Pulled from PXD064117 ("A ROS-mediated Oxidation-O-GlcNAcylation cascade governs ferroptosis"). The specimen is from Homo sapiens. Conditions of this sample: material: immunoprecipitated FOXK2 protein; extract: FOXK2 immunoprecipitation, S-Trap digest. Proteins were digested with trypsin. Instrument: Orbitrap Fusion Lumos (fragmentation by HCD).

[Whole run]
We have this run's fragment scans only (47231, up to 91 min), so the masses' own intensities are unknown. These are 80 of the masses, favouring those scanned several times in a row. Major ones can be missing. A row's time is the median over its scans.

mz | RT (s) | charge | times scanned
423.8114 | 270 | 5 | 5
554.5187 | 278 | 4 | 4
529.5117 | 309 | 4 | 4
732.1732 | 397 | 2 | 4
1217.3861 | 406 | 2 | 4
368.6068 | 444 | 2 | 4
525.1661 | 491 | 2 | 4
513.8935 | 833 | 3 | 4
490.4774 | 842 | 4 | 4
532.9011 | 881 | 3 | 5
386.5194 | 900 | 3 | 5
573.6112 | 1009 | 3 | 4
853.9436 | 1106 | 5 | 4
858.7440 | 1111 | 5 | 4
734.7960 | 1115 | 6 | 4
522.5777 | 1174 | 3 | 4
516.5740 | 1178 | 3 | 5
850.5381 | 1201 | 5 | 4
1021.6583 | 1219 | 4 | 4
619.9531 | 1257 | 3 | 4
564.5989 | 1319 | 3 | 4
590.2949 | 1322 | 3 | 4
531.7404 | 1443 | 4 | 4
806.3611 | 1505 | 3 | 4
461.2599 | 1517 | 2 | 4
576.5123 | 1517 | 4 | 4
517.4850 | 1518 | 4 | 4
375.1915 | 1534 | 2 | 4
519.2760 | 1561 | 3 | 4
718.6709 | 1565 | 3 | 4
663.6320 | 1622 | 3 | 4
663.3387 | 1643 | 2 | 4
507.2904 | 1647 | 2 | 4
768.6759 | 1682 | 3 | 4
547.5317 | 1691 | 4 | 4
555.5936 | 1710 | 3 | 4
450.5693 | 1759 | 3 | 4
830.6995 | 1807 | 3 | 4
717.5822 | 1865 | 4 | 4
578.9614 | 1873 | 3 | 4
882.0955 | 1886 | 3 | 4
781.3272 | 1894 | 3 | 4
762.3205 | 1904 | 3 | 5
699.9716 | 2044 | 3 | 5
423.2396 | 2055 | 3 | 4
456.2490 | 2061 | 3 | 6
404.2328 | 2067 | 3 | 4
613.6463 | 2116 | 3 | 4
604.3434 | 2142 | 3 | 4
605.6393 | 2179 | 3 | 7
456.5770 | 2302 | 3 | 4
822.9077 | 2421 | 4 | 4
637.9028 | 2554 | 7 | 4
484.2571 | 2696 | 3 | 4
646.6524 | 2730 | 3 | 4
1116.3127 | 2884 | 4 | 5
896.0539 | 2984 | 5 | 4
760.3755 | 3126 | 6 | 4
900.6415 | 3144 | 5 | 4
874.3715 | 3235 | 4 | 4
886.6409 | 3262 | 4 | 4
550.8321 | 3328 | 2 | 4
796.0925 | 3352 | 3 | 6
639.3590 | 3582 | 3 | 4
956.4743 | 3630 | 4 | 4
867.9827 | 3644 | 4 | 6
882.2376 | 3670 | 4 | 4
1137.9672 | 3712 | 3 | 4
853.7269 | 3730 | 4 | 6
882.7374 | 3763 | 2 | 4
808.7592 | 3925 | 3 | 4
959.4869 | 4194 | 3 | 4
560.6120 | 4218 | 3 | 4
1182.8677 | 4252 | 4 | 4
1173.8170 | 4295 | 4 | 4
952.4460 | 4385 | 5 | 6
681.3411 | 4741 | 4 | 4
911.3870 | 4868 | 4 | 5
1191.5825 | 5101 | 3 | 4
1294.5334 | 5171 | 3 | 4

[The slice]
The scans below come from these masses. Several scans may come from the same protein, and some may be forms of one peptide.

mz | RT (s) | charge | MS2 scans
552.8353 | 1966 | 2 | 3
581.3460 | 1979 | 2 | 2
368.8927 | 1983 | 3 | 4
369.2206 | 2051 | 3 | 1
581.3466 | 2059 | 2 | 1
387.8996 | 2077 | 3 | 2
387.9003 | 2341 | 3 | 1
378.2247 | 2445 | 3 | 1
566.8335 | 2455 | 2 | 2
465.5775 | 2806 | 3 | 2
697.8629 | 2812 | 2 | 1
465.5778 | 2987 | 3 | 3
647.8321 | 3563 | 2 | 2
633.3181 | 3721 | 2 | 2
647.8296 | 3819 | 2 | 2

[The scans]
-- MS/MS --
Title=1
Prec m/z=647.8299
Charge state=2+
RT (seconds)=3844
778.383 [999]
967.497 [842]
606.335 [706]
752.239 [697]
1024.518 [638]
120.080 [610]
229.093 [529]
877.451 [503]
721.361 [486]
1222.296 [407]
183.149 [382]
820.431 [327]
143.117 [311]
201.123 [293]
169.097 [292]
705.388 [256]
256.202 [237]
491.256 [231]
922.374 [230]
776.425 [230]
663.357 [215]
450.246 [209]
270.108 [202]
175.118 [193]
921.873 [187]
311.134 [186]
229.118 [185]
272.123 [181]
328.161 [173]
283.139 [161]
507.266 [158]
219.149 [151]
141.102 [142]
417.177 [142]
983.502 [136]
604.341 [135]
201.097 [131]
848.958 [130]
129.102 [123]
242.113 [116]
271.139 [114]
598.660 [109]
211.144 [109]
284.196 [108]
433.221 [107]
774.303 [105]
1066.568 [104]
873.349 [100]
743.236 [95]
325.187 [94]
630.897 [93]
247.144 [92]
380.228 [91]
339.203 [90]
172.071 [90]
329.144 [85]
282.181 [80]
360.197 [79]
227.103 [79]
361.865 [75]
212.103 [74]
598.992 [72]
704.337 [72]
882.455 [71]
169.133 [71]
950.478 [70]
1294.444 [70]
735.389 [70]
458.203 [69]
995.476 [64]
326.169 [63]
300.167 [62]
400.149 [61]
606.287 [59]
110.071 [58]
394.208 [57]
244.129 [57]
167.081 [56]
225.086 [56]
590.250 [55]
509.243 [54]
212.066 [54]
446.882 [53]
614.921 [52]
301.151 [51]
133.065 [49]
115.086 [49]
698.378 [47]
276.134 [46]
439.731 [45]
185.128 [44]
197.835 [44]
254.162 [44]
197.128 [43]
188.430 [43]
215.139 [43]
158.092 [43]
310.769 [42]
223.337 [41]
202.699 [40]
Annotation:
- y1 +R, 175.118
- y3 +FQ, 450.246
- y5 +GV, 606.335
- y6 +D, 721.361
- y7 +V, 820.431
- y8 +F, 967.497
- y9 +V, 1066.568
- b1 +(+57.02)-N, 172.071
- b2 +G, 229.093
- b3 +V, 328.161
- y1-NH3, 158.092
- y3-NH3, 433.221
- y6-NH3, 704.337
- y8-NH3, 950.478
- b2-NH3, 212.066
- b3-NH3, 311.134
- b4-NH3, 458.203
- a2, 201.097
- a3, 300.167
- int(VDG), 272.123
- immonium F, 120.080
Putative peptide: (+57.02)-NGVFVDGVFQR 0.65 or another sequence or form 0.35
From: Forkhead box protein K2 (FOXK2, Q01167), if the peptide is right

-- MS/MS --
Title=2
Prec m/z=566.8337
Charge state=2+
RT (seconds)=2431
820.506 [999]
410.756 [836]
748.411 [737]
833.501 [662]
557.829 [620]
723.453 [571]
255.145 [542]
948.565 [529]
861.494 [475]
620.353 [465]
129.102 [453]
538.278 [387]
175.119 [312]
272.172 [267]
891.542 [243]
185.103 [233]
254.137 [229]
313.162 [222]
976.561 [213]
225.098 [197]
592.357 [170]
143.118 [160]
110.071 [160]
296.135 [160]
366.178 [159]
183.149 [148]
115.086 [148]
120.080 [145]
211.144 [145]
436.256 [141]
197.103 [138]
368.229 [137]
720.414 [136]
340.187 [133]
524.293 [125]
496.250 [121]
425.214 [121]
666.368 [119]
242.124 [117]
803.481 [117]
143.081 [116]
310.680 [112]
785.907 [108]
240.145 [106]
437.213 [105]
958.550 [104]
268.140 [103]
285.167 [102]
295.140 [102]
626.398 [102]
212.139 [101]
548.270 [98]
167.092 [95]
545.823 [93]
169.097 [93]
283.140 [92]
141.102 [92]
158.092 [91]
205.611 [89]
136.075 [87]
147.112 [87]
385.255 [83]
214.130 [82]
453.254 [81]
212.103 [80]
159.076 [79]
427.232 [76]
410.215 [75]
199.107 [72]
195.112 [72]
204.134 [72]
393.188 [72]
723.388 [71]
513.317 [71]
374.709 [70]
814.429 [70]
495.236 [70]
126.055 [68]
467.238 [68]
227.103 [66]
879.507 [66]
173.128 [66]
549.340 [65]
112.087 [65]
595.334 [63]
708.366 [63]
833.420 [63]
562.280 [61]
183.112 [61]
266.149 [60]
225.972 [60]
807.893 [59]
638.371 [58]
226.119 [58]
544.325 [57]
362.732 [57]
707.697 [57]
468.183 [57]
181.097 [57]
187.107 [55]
Annotation:
- y1 +R, 175.119
- y2 +P, 272.172
- y3 +L, 385.255
- y4 +Q, 513.317
- y5 +L, 626.398
- y6 +P, 723.453
- y7 +P, 820.506
- y7++, 410.756
- y8 +A, 891.542
- y9 +G, 948.565
- b1 +(+27.99)-R, 185.103
- b2 +G, 242.124
- b3 +A, 313.162
- b4 +P, 410.215
- b5++ +P, 254.137
- b6 +L, 620.353
- b6++, 310.680
- b7 +Q, 748.411
- b7++, 374.709
- b8 +L, 861.494
- b9 +P, 958.550
- y1-NH3, 158.092
- y2-NH3, 255.145
- y3-NH3, 368.229
- y7-NH3, 803.481
- b2-NH3, 225.098
- b3-NH3, 296.135
- b4-NH3, 393.188
- a2, 214.130
- a3, 285.167
- a6, 592.357
- a7, 720.414
- a8, 833.501
- precursor-H2O++, 557.829
- int(AP-CO), 141.102
- int(AP), 169.097
- int(PL-CO), 183.149
- int(PP), 195.112
- int(PL), 211.144
- int(GAP), 226.119
- int(APP), 266.149
- int(PPLQ), 436.256
- int(PPLQL), 549.340
- immonium R-NH3, 112.087
Putative peptide: (+27.99)-RGAPPLQLPR 0.90
From: Forkhead box protein K2 (FOXK2, Q01167)

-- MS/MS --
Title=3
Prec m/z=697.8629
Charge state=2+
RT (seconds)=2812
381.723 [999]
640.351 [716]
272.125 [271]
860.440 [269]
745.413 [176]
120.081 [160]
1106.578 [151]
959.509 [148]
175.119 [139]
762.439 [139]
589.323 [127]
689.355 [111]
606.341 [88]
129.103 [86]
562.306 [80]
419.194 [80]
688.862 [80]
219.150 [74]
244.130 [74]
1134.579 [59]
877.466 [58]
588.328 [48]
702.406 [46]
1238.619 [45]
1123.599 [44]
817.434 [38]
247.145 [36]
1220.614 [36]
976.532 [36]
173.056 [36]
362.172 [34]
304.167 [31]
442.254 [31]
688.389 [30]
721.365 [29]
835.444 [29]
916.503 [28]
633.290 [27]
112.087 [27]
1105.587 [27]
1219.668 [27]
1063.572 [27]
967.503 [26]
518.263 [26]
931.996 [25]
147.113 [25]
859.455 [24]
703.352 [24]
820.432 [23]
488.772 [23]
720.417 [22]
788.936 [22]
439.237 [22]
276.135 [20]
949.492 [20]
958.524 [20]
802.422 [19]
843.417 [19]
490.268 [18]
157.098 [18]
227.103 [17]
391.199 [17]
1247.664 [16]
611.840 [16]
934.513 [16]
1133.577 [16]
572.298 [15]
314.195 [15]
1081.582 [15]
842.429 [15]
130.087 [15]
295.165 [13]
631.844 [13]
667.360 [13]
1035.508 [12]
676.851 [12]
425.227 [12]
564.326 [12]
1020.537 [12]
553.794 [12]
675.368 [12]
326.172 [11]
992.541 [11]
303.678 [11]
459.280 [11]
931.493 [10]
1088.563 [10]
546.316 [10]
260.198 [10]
Annotation:
- y1 +R, 175.119
- y3 +QR, 459.280
- y6 +GVF, 762.439
- y6++, 381.723
- y7 +D, 877.466
- y7++, 439.237
- y8 +V, 976.532
- y8++, 488.772
- y9 +F, 1123.599
- y9++, 562.306
- y10++ +V, 611.840
- y11++ +G, 640.351
- b2 +N(+0.98)G, 173.056
- b3 +V, 272.125
- b4 +F, 419.194
- b5 +V, 518.263
- b6 +D, 633.290
- b11, 1220.614
- y2-NH3, 314.195
- y3-NH3, 442.254
- y4-NH3, 589.323
- y5-NH3, 688.389
- y6-NH3, 745.413
- y7-H2O, 859.455
- y7-NH3, 860.440
- y8-H2O, 958.524
- y8-NH3, 959.509
- y9-H2O, 1105.587
- y9-NH3, 1106.578
- y9-NH3++, 553.794
- y11-NH3++, 631.844
- a3, 244.130
- a4, 391.199
- a5, 490.268
- precursor-H2O++, 688.862
- precursor-NH3++, 689.355
- int(GV-CO), 129.103
- int(GV), 157.098
- int(VF-CO), 219.150
- int(VF), 247.145
- int(FQ), 276.135
- int(GVF), 304.167
- int(FVD), 362.172
- immonium R-NH3, 112.087
- immonium F, 120.081
Putative peptide: N(+0.98)GVFVDGVFQRR 0.99
From: Forkhead box protein K2 (FOXK2, Q01167)

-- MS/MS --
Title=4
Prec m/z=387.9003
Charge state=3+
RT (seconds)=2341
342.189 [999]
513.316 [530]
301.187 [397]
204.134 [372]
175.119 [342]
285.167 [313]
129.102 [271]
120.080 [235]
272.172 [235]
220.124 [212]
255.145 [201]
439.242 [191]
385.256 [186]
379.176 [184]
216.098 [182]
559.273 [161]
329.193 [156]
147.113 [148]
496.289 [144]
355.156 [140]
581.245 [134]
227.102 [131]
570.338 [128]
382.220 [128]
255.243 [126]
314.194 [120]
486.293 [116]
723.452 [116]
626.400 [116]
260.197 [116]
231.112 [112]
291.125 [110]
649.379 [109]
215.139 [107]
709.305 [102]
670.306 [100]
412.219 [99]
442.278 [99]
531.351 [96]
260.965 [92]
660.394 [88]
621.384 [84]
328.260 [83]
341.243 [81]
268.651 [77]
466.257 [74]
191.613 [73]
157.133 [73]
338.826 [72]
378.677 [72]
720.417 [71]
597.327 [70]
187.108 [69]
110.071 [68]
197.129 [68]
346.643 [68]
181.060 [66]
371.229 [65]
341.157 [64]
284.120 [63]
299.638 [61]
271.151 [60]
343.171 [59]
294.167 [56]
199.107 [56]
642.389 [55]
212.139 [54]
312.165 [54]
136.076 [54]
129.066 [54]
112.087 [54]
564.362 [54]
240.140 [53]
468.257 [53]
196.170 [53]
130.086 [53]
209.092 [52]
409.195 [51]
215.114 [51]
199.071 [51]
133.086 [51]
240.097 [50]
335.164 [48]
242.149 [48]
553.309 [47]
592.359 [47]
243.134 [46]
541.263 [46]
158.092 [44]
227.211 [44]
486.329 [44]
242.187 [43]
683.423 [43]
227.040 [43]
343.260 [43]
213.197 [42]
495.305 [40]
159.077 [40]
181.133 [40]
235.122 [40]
Against scan 2, the neutral mass is about 29.03 Da heavier. Recurring here: that scan's y1, y2, y3, y4, y5 and y6. Shifted by that mass, divided by the ion's charge: that scan's b2 to 271.151, b3 to 342.189, b4 to 439.242, b5++ to 268.651, b6 to 649.379.
Annotation:
- y1 +R, 175.119
- y2 +P, 272.172
- y3 +L, 385.256
- y4 +Q, 513.316
- y5 +L, 626.400
- y6 +P, 723.452
- b2 +(+57.02)-RG, 271.151
- b3 +A, 342.189
- b4 +P, 439.242
- b4++, 220.124
- b5++ +P, 268.651
- b6 +L, 649.379
- y1-NH3, 158.092
- y2-NH3, 255.145
- y4-H2O, 495.305
- y4-NH3, 496.289
- a3, 314.194
- a6, 621.384
- precursor-NH3+++, 382.220
- immonium R-NH3, 112.087
Putative peptide: (+57.02)-RGAPPLQLPR 0.70 or another sequence or form 0.30
From: Forkhead box protein K2 (FOXK2, Q01167), if the peptide is right

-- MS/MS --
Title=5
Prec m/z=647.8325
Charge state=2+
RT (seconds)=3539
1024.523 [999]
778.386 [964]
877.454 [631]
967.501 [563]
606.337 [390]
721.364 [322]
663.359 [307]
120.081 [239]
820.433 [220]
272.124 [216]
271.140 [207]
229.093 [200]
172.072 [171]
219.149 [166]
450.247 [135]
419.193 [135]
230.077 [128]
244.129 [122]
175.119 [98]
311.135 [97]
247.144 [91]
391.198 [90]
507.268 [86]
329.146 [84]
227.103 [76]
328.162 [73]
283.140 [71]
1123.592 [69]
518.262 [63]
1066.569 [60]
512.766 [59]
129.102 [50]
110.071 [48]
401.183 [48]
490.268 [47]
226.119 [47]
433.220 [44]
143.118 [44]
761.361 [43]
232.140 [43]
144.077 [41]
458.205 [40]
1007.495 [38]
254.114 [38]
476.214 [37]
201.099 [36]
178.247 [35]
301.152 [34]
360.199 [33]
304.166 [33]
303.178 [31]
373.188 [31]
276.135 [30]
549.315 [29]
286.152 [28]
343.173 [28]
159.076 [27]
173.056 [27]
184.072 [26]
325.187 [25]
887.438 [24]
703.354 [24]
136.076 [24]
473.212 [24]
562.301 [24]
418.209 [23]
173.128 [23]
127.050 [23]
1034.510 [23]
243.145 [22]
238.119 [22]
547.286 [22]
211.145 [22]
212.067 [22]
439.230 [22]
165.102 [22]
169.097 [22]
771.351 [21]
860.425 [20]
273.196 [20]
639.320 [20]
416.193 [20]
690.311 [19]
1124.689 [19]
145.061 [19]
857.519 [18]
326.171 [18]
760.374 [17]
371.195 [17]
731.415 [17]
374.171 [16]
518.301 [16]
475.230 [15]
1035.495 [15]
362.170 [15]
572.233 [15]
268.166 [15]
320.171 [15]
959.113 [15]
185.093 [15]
Annotation:
- y1 +R, 175.119
- y2 +Q, 303.178
- y3 +F, 450.247
- y4 +V, 549.315
- y5 +G, 606.337
- y6 +D(+57.02), 778.386
- y7 +V, 877.454
- y7++, 439.230
- y8 +F, 1024.523
- y8++, 512.766
- y9 +V, 1123.592
- y9++, 562.301
- b2 +NG, 172.072
- b3 +V, 271.140
- b4 +F, 418.209
- y2-NH3, 286.152
- y3-NH3, 433.220
- y6-H2O, 760.374
- y6-NH3, 761.361
- y7-NH3, 860.425
- y8-NH3, 1007.495
- b3-NH3, 254.114
- b4-NH3, 401.183
- a2, 144.077
- a3, 243.145
- precursor-NH3++, 639.320
- int(VF-CO), 219.149
- int(D(+57.02)G), 230.077
- int(VD(+57.02)-CO), 244.129
- int(VF), 247.144
- int(VD(+57.02)), 272.124
- int(FQ), 276.135
- int(GVF), 304.166
- int(VD(+57.02)G), 329.146
- int(FVD(+57.02)), 419.193
- int(FVD(+57.02)G), 476.214
- int(VFVD(+57.02)), 518.262
- immonium F, 120.081
Putative peptide: NGVFVD(+57.02)GVFQR 0.75 or another sequence or form 0.25
From: Forkhead box protein K2 (FOXK2, Q01167), if the peptide is right

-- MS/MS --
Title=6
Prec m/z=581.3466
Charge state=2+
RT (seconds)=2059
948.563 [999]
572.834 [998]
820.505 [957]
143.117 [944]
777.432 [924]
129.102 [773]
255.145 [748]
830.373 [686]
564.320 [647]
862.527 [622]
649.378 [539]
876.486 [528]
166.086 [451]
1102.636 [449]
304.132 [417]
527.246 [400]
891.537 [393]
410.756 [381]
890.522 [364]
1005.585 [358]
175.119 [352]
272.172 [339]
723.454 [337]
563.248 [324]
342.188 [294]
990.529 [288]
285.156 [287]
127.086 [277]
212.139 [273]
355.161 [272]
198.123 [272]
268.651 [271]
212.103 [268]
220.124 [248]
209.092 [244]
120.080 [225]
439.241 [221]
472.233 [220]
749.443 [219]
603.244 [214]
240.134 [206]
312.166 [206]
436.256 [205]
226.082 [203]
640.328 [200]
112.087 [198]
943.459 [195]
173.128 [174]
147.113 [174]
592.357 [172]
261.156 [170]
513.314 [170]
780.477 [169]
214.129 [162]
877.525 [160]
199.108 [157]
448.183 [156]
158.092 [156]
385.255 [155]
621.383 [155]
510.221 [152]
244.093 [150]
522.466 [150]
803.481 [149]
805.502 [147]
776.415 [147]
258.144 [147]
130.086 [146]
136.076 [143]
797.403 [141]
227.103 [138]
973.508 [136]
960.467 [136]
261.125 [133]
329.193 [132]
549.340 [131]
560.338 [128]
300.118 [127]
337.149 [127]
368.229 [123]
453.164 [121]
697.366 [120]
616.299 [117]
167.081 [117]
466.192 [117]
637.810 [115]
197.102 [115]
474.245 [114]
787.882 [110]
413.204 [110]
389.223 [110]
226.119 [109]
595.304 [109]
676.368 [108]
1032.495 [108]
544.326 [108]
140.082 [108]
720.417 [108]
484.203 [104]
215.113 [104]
Compared with scan 2, the neutral mass is about 29.03 Da heavier. Shared peaks include that scan's y2, y3, y4, y6, y7, y7++, y8 and y9. Moved by the same mass, divided by the ion's charge: scan 2's b1 to 214.129, b3 to 342.188, b4 to 439.241, b5++ to 268.651, b6 to 649.378.
Annotation:
- y1 +R, 175.119
- y2 +P, 272.172
- y3 +L, 385.255
- y4 +Q, 513.314
- y6 +PL, 723.454
- y7 +P, 820.505
- y7++, 410.756
- y8 +A, 891.537
- y9 +G, 948.563
- b1 +(+57.02)-R, 214.129
- b3 +GA, 342.188
- b4 +P, 439.241
- b5++ +P, 268.651
- b6 +L, 649.378
- b7 +Q, 777.432
- b7++, 389.223
- b8 +L, 890.522
- y1-NH3, 158.092
- y2-NH3, 255.145
- y3-NH3, 368.229
- y7-NH3, 803.481
- a6, 621.383
- a7, 749.443
- a8, 862.527
- precursor-NH3++, 572.834
- int(GAP), 226.119
- int(PPLQ), 436.256
- int(PPLQL), 549.340
- immonium R-NH3, 112.087
Putative peptide: (+57.02)-RGAPPLQLPR 0.75 or another sequence or form 0.25
From: Forkhead box protein K2 (FOXK2, Q01167), if the peptide is right

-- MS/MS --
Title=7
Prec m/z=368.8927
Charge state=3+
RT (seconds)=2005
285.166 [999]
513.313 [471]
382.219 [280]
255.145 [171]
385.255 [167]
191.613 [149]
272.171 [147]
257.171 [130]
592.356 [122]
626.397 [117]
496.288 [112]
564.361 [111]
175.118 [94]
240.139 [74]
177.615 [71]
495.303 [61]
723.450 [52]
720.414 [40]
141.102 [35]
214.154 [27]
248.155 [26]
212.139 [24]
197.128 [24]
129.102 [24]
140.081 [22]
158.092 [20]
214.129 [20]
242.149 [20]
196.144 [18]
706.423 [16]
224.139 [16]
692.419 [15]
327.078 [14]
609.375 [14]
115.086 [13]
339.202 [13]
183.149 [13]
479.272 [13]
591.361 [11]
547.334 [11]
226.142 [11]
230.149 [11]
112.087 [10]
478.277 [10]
Against scan 2, this peptide measures about 28.00 Da lighter. Recurring here: scan 2's y1, y2, y3, y4, y5 and y6. Moved by the same mass, divided by the ion's charge: that scan's b2 to 214.129, b3 to 285.166, b4 to 382.219, b5++ to 240.139, b6 to 592.356.
Annotation:
- y1 +R, 175.118
- y2 +P, 272.171
- y3 +L, 385.255
- y4 +Q, 513.313
- y5 +L, 626.397
- y6 +P, 723.450
- b2 +RG, 214.129
- b3 +A, 285.166
- b4 +P, 382.219
- b4++, 191.613
- b5 +P, 479.272
- b5++, 240.139
- b6 +L, 592.356
- b7 +Q, 720.414
- y1-NH3, 158.092
- y2-NH3, 255.145
- y4-H2O, 495.303
- y4-NH3, 496.288
- y5-NH3, 609.375
- y6-NH3, 706.423
- a3, 257.171
- a6, 564.361
- a7, 692.419
- int(LQ-CO), 214.154
- int(LQ), 242.149
- int(PLQ), 339.202
- immonium R-NH3, 112.087
Putative peptide: RGAPPLQLPR 0.99
From: Forkhead box protein K2 (FOXK2, Q01167)

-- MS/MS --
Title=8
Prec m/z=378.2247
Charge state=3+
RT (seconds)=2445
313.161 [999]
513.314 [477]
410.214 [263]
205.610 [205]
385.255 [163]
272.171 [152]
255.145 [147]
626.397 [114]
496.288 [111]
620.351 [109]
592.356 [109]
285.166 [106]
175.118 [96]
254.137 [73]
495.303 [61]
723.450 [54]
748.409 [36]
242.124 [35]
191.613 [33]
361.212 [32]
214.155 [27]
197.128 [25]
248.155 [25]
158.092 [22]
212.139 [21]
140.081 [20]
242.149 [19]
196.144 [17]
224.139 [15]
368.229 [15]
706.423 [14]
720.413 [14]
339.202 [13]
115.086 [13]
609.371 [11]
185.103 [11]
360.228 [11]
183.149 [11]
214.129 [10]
The same neutral mass as scan 2, in a different charge state and at about the same time. The peaks in common include scan 2's b6, b7, y1, y2, y3, y4, y5 and y6.
Annotation:
- y1 +R, 175.118
- y2 +P, 272.171
- y3 +L, 385.255
- y4 +Q, 513.314
- y5 +L, 626.397
- y6 +P, 723.450
- b1 +(+27.99)-R, 185.103
- b2 +G, 242.124
- b3 +A, 313.161
- b4 +P, 410.214
- b4++, 205.610
- b5++ +P, 254.137
- b6 +L, 620.351
- b7 +Q, 748.409
- y1-NH3, 158.092
- y2-NH3, 255.145
- y3-NH3, 368.229
- y4-H2O, 495.303
- y4-NH3, 496.288
- y5-NH3, 609.371
- y6-NH3, 706.423
- a2, 214.129
- a3, 285.166
- a6, 592.356
- a7, 720.413
- int(LQ-CO), 214.155
- int(LQ), 242.149
- int(PLQ), 339.202
Putative peptide: (+27.99)-RGAPPLQLPR 0.85 or another sequence or form 0.15
From: Forkhead box protein K2 (FOXK2, Q01167)

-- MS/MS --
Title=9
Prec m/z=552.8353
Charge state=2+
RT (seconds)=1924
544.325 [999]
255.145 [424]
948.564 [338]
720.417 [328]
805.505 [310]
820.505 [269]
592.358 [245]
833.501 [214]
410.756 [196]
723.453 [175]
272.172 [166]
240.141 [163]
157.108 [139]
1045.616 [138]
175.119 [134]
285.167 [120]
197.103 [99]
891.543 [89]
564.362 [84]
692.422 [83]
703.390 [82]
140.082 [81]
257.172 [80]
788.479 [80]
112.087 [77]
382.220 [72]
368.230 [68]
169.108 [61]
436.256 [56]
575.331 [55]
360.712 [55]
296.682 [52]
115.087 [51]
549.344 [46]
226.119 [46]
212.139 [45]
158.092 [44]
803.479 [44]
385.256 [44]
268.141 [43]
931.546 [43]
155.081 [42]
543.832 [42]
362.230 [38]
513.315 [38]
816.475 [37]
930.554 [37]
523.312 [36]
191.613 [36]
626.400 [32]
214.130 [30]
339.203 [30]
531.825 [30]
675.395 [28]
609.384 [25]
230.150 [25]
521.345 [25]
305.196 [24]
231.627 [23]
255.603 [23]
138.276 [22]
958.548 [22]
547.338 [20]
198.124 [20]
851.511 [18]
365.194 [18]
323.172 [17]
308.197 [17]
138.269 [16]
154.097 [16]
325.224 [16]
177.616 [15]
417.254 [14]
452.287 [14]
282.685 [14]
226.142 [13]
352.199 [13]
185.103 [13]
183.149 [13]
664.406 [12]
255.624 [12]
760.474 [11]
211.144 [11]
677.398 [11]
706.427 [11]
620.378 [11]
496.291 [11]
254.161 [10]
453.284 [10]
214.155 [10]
Same neutral mass as scan 7, at another charge. Shared peaks include that scan's b6, b7, y1, y2, y3, y4, y5 and y6.
Annotation:
- y1 +R, 175.119
- y2 +P, 272.172
- y3 +L, 385.256
- y4 +Q, 513.315
- y5 +L, 626.400
- y6 +P, 723.453
- y6++, 362.230
- y7 +P, 820.505
- y7++, 410.756
- y8 +A, 891.543
- y9 +G, 948.564
- b2 +RG, 214.130
- b3 +A, 285.167
- b4 +P, 382.220
- b5++ +P, 240.141
- b6 +L, 592.358
- b6++, 296.682
- b7 +Q, 720.417
- b7++, 360.712
- b8 +L, 833.501
- b8++, 417.254
- b9 +P, 930.554
- y1-H2O, 157.108
- y1-NH3, 158.092
- y2-H2O, 254.161
- y2-NH3, 255.145
- y3-NH3, 368.230
- y4-NH3, 496.291
- y6-NH3, 706.427
- y7-NH3, 803.479
- y9-NH3, 931.546
- b2-NH3, 197.103
- b3-NH3, 268.141
- b4-NH3, 365.194
- b5-NH3++, 231.627
- b6-NH3, 575.331
- b7-NH3, 703.390
- b7-NH3++, 352.199
- b8-NH3, 816.475
- a3, 257.172
- a6, 564.362
- a7, 692.422
- a8, 805.505
- precursor-H2O++, 543.832
- precursor-NH3++, 544.325
- int(PL-CO), 183.149
- int(PL), 211.144
- int(GAP), 226.119
- int(PPL), 308.197
- int(GAPP), 323.172
- int(PLQ), 339.203
- int(PPLQ), 436.256
- int(PLQL), 452.287
- int(PPLQL), 549.344
- immonium R-NH3, 112.087
Putative peptide: RGAPPLQLPR 0.99
From: Forkhead box protein K2 (FOXK2, Q01167)

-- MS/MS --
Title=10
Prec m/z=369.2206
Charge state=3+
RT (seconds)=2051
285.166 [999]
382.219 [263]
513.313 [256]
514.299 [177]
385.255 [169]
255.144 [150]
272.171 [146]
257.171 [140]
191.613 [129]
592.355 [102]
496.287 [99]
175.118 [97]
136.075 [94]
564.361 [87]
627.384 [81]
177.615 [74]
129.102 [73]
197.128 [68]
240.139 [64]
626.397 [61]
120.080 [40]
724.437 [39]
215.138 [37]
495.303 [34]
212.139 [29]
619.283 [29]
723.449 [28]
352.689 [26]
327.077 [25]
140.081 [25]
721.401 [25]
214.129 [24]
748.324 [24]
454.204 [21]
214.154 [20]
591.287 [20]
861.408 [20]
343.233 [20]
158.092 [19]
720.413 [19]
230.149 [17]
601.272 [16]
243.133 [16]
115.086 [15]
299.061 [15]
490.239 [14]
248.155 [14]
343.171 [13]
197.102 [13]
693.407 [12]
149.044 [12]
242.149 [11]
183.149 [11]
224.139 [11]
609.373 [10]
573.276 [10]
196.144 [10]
Relative to scan 7, this peptide measures about 0.98 Da heavier. Recurring here: scan 7's b3, b4, b4++, b5++, b6, y1, y2 and y3. Shifted by that mass: that scan's b7 to 721.401, y4 to 514.299, y5 to 627.384, y6 to 724.437.
Annotation:
- y1 +R, 175.118
- y2 +P, 272.171
- y3 +L, 385.255
- y4 +Q(+0.98), 514.299
- y5 +L, 627.384
- y6 +P, 724.437
- b2 +RG, 214.129
- b3 +A, 285.166
- b4 +P, 382.219
- b4++, 191.613
- b5++ +P, 240.139
- b6 +L, 592.355
- b7 +Q(+0.98), 721.401
- y1-NH3, 158.092
- y2-NH3, 255.144
- y4-H2O, 496.287
- b2-NH3, 197.102
- b7-NH3++, 352.689
- a3, 257.171
- a6, 564.361
- a7, 693.407
- int(LQ(+0.98)-CO), 215.138
- int(LQ(+0.98)), 243.133
Putative peptide: RGAPPLQ(+0.98)LPR 0.85 or RGAPPLQLPR isolated at M+1 0.10
The extra dalton could be deamidation or an isotope peak.
From: Forkhead box protein K2 (FOXK2, Q01167)

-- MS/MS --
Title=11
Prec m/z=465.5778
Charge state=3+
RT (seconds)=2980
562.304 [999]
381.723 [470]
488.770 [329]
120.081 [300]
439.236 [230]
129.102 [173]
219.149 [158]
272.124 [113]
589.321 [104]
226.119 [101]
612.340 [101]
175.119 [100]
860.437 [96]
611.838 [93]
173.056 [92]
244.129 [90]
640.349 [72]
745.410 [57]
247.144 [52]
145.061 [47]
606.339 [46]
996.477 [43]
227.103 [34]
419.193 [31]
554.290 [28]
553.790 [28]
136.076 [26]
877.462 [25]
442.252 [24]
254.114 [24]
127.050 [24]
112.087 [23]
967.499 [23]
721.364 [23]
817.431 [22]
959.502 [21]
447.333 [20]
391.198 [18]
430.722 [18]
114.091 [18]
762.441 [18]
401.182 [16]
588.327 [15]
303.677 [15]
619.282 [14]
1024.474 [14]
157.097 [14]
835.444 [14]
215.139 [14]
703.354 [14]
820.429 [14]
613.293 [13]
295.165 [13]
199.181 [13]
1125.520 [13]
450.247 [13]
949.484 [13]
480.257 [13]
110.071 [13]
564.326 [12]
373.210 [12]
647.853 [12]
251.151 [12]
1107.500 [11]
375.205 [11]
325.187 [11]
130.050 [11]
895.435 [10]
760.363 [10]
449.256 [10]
Same neutral mass as scan 3, in a different charge state, but 3 min later. Shared peaks include that scan's y6, y6++, y7, y7++, y8++, y9++, y10++ and y11++.
Annotation:
- y1 +R, 175.119
- y4++ +FQR, 303.677
- y6 +GV, 762.441
- y6++, 381.723
- y7 +D, 877.462
- y7++, 439.236
- y8++ +V, 488.770
- y9++ +F, 562.304
- y9+++, 375.205
- y10++ +V, 611.838
- y11++ +G, 640.349
- b2 +N(+0.98)G, 173.056
- b3 +V, 272.124
- b4 +F, 419.193
- y3-NH3, 442.252
- y4-NH3, 589.321
- y4-NH3++, 295.165
- y6-NH3, 745.410
- y6-NH3++, 373.210
- y7-NH3, 860.437
- y7-NH3++, 430.722
- y8-NH3, 959.502
- y8-NH3++, 480.257
- y9-NH3++, 553.790
- b3-H2O, 254.114
- b4-H2O, 401.182
- a2, 145.061
- a3, 244.129
- a4, 391.198
- int(GV-CO), 129.102
- int(GV), 157.097
- int(VF-CO), 219.149
- int(VF), 247.144
- immonium R-NH3, 112.087
- immonium F, 120.081
- y9-NH3++ isotope, 554.290
- y10++ isotope, 612.340
Putative peptide: N(+0.98)GVFVDGVFQRR 0.99
From: Forkhead box protein K2 (FOXK2, Q01167)

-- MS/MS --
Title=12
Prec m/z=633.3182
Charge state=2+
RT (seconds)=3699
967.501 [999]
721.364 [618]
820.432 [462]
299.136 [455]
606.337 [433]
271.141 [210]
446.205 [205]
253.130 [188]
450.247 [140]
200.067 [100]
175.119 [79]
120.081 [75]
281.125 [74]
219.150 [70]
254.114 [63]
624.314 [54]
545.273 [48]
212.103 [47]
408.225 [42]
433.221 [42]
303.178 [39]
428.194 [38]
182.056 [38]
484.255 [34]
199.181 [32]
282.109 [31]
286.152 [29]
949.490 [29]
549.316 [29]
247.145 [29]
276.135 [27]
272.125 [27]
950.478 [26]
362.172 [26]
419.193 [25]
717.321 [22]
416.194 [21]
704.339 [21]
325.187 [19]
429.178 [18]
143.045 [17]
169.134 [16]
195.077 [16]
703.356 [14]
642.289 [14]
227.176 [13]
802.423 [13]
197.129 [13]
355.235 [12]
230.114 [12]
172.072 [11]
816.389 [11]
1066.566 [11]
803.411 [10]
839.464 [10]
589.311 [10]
Annotation:
- y1 +R, 175.119
- y2 +Q, 303.178
- y3 +F, 450.247
- y4 +V, 549.316
- y5 +G, 606.337
- y6 +D, 721.364
- y7 +V, 820.432
- y8 +F, 967.501
- y8++, 484.255
- y9 +V, 1066.566
- b1 +(+27.99)-N, 143.045
- b2 +G, 200.067
- b3 +V, 299.136
- b4 +F, 446.205
- b5 +V, 545.273
- b7 +DG, 717.321
- b8 +V, 816.389
- y2-NH3, 286.152
- y3-NH3, 433.221
- y5-NH3, 589.311
- y6-H2O, 703.356
- y6-NH3, 704.339
- y7-H2O, 802.423
- y7-NH3, 803.411
- y8-H2O, 949.490
- y8-NH3, 950.478
- b2-H2O, 182.056
- b3-H2O, 281.125
- b3-NH3, 282.109
- b4-H2O, 428.194
- b4-NH3, 429.178
- b6-H2O, 642.289
- a2, 172.072
- a3, 271.141
- precursor-H2O++, 624.314
- int(VF-CO), 219.150
- int(VF), 247.145
- int(VDG), 272.125
- int(FQ), 276.135
- int(FVD), 362.172
- int(FVDG), 419.193
- immonium F, 120.081
Putative peptide: (+27.99)-NGVFVDGVFQR 0.85 or another sequence or form 0.15
From: Forkhead box protein K2 (FOXK2, Q01167)

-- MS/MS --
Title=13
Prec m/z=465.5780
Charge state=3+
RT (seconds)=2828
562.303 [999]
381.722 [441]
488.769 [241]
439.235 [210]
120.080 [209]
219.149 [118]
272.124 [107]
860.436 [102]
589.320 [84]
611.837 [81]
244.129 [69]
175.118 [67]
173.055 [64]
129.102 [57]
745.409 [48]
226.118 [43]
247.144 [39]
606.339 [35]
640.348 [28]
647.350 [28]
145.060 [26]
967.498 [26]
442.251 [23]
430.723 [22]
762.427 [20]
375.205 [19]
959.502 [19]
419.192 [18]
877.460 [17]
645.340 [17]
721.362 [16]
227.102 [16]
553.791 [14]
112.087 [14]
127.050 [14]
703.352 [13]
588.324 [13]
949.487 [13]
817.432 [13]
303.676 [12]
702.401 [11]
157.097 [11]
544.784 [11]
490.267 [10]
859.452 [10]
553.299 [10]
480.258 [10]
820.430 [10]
The same precursor as scan 11, but 3 min earlier. Recurring here: that scan's y6++, y7, y7++, y8++, y9++, y9+++, y10++ and y11++.
Annotation:
- y1 +R, 175.118
- y4++ +FQR, 303.676
- y6++ +GV, 381.722
- y7 +D, 877.460
- y7++, 439.235
- y8++ +V, 488.769
- y9++ +F, 562.303
- y9+++, 375.205
- y10++ +V, 611.837
- y11++ +G, 640.348
- b2 +N(+0.98)G, 173.055
- b3 +V, 272.124
- b4 +F, 419.192
- y3-NH3, 442.251
- y4-NH3, 589.320
- y6-NH3, 745.409
- y7-H2O, 859.452
- y7-NH3, 860.436
- y7-NH3++, 430.723
- y8-NH3, 959.502
- y8-NH3++, 480.258
- y9-H2O++, 553.299
- y9-NH3++, 553.791
- a2, 145.060
- a3, 244.129
- int(GV-CO), 129.102
- int(GV), 157.097
- int(VF-CO), 219.149
- int(VF), 247.144
- immonium R-NH3, 112.087
- immonium F, 120.080
Putative peptide: N(+0.98)GVFVDGVFQRR 0.99
From: Forkhead box protein K2 (FOXK2, Q01167)

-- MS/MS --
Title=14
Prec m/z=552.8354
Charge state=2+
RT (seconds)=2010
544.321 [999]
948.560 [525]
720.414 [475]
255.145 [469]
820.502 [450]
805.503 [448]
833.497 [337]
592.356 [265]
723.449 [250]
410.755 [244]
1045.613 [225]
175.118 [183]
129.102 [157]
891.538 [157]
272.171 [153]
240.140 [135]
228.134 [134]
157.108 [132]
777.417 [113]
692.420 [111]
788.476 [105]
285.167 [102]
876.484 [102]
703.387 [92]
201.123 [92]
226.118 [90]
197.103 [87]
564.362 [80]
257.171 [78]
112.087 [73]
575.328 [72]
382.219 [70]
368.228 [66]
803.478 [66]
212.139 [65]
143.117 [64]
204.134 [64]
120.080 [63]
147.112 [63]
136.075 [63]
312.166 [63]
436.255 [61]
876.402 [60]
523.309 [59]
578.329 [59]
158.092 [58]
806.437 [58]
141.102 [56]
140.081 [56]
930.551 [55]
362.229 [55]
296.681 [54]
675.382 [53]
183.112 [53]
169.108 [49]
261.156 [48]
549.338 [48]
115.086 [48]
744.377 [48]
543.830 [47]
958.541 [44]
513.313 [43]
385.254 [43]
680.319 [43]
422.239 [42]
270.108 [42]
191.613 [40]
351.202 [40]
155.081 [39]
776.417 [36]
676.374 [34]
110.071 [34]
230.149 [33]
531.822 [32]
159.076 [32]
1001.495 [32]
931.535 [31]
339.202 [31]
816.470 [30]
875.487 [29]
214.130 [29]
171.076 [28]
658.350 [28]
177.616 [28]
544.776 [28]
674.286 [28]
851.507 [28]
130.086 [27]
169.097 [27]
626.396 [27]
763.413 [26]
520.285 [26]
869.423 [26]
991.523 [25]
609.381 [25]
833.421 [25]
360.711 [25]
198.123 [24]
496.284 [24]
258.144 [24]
The same neutral mass as scan 7, in a different charge state and at about the same time. Shared peaks include scan 7's b6, b7, y1, y2, y3, y4, y5 and y6.
Annotation:
- y1 +R, 175.118
- y2 +P, 272.171
- y3 +L, 385.254
- y4 +Q, 513.313
- y5 +L, 626.396
- y6 +P, 723.449
- y6++, 362.229
- y7 +P, 820.502
- y7++, 410.755
- y8 +A, 891.538
- y9 +G, 948.560
- b2 +RG, 214.130
- b3 +A, 285.167
- b4 +P, 382.219
- b5++ +P, 240.140
- b6 +L, 592.356
- b6++, 296.681
- b7 +Q, 720.414
- b7++, 360.711
- b8 +L, 833.497
- b9 +P, 930.551
- y1-H2O, 157.108
- y1-NH3, 158.092
- y2-NH3, 255.145
- y3-NH3, 368.228
- y4-NH3, 496.284
- y7-NH3, 803.478
- y9-NH3, 931.535
- b2-NH3, 197.103
- b6-NH3, 575.328
- b7-NH3, 703.387
- b8-NH3, 816.470
- a3, 257.171
- a6, 564.362
- a7, 692.420
- a8, 805.503
- precursor-H2O++, 543.830
- precursor-NH3++, 544.321
- int(AP-CO), 141.102
- int(AP), 169.097
- int(GAP), 226.118
- int(PLQ), 339.202
- int(PPLQ), 436.255
- int(PPLQL), 549.338
- immonium R-NH3, 112.087
Putative peptide: RGAPPLQLPR 0.99
From: Forkhead box protein K2 (FOXK2, Q01167)

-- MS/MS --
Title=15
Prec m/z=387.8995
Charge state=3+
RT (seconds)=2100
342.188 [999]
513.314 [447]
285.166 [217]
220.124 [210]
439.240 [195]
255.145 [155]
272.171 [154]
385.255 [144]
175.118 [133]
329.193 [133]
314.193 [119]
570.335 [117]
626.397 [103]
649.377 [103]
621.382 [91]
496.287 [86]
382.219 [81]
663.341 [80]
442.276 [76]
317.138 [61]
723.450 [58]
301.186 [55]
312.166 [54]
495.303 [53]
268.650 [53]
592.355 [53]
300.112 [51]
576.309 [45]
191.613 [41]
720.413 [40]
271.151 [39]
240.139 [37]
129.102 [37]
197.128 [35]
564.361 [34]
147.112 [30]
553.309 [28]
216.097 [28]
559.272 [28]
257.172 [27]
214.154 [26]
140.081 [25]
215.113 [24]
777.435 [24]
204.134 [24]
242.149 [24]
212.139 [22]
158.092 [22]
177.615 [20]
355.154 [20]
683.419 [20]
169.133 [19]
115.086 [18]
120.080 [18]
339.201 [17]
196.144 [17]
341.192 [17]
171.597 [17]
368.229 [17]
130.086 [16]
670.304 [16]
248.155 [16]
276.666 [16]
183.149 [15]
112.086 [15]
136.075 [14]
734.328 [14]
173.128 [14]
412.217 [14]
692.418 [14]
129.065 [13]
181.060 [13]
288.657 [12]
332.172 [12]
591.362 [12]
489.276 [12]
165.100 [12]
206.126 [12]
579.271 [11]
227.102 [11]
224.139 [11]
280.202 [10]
Compared with scan 7, this peptide measures about 57.02 Da heavier. Recurring here: that scan's y1, y2, y3, y4, y5 and y6. Shifted by that mass, divided by the ion's charge: that scan's b2 to 271.151, b3 to 342.188, b4 to 439.240, b4++ to 220.124, b5++ to 268.650.
Annotation:
- y1 +R, 175.118
- y2 +P, 272.171
- y3 +L, 385.255
- y4 +Q, 513.314
- y5 +L, 626.397
- y6 +P, 723.450
- b2 +(+57.02)-RG, 271.151
- b3 +A, 342.188
- b3++, 171.597
- b4 +P, 439.240
- b4++, 220.124
- b5++ +P, 268.650
- b6 +L, 649.377
- b7 +Q, 777.435
- y1-NH3, 158.092
- y2-NH3, 255.145
- y3-NH3, 368.229
- y4-H2O, 495.303
- y4-NH3, 496.287
- a3, 314.193
- a6, 621.382
- precursor-NH3+++, 382.219
- int(GA), 129.065
- int(LQ-CO), 214.154
- int(LQ), 242.149
- int(PLQ), 339.201
- immonium R-NH3, 112.086
Putative peptide: (+57.02)-RGAPPLQLPR 0.70 or another sequence or form 0.30
From: Forkhead box protein K2 (FOXK2, Q01167), if the peptide is right

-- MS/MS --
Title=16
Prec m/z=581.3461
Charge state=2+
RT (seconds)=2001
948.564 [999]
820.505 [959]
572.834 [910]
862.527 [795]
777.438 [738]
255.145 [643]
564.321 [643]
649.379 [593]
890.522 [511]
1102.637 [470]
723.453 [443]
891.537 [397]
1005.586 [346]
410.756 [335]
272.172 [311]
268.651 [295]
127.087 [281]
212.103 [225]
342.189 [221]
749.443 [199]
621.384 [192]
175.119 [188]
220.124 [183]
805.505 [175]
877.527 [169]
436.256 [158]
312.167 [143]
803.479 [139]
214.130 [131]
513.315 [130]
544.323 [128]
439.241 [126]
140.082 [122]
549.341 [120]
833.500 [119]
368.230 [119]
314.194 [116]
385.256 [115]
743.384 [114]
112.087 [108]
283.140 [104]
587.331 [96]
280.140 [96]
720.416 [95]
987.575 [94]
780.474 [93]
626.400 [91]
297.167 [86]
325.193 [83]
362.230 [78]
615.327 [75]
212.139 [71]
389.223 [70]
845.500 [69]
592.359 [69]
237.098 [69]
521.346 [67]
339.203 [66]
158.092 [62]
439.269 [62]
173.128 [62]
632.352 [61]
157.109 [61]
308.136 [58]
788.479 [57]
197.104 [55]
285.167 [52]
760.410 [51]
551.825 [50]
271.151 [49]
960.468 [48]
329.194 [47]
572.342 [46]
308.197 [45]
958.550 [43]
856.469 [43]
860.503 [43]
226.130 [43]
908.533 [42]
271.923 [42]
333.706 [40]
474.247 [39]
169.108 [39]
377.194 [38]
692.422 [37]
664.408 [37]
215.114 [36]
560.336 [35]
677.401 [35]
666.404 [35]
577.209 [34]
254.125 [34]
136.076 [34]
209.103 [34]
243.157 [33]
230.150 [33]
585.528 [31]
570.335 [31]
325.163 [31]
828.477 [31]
Compared with scan 7, this peptide measures about 57.02 Da heavier. The peaks in common include that scan's y1, y2, y3, y4, y5 and y6. Moved by the same mass, divided by the ion's charge: scan 7's b2 to 271.151, b3 to 342.189, b4 to 439.241, b5++ to 268.651, b6 to 649.379.
Annotation:
- y1 +R, 175.119
- y2 +P, 272.172
- y3 +L, 385.256
- y4 +Q, 513.315
- y5 +L, 626.400
- y6 +P, 723.453
- y6++, 362.230
- y7 +P, 820.505
- y7++, 410.756
- y8 +A, 891.537
- y9 +G, 948.564
- b1 +(+57.02)-R, 214.130
- b2 +G, 271.151
- b3 +A, 342.189
- b4 +P, 439.241
- b5++ +P, 268.651
- b6 +L, 649.379
- b6++, 325.193
- b7 +Q, 777.438
- b7++, 389.223
- b8 +L, 890.522
- b9 +P, 987.575
- y1-H2O, 157.109
- y1-NH3, 158.092
- y2-NH3, 255.145
- y3-NH3, 368.230
- y7-NH3, 803.479
- b2-NH3, 254.125
- b3-NH3, 325.163
- b6-NH3, 632.352
- b7-NH3, 760.410
- a2, 243.157
- a3, 314.194
- a6, 621.384
- a7, 749.443
- a8, 862.527
- precursor-H2O++, 572.342
- precursor-NH3++, 572.834
- int(PPL), 308.197
- int(PLQ), 339.203
- int(PPLQ), 436.256
- int(PPLQL), 549.341
- immonium R-NH3, 112.087
Putative peptide: (+57.02)-RGAPPLQLPR 0.90
From: Forkhead box protein K2 (FOXK2, Q01167)

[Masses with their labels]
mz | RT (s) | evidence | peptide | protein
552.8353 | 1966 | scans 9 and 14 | RGAPPLQLPR | FOXK2
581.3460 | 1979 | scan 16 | (+57.02)-RGAPPLQLPR | FOXK2
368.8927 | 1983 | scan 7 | RGAPPLQLPR | FOXK2
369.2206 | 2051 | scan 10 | RGAPPLQ(+0.98)LPR | FOXK2
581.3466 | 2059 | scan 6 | (+57.02)-RGAPPLQLPR (uncertain) | FOXK2, if the peptide is right
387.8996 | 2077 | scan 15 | (+57.02)-RGAPPLQLPR (uncertain) | FOXK2, if the peptide is right
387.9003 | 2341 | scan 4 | (+57.02)-RGAPPLQLPR (uncertain) | FOXK2, if the peptide is right
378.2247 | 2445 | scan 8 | (+27.99)-RGAPPLQLPR | FOXK2
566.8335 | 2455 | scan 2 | (+27.99)-RGAPPLQLPR | FOXK2
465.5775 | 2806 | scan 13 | N(+0.98)GVFVDGVFQRR | FOXK2
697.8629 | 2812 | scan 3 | N(+0.98)GVFVDGVFQRR | FOXK2
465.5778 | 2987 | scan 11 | N(+0.98)GVFVDGVFQRR | FOXK2
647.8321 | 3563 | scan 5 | NGVFVD(+57.02)GVFQR (uncertain) | FOXK2, if the peptide is right
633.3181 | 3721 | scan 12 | (+27.99)-NGVFVDGVFQR | FOXK2
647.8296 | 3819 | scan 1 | (+57.02)-NGVFVDGVFQR (uncertain) | FOXK2, if the peptide is right

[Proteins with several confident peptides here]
- Scans 2, 3, 7, 8, 9, 10, 11, 12, 13, 14 and 16: 3 peptides of Forkhead box protein K2 (FOXK2, Q01167). These scans cover residues 119-139 of its 660 residues. Scans 1, 4, 5, 6 and 15 may belong here too.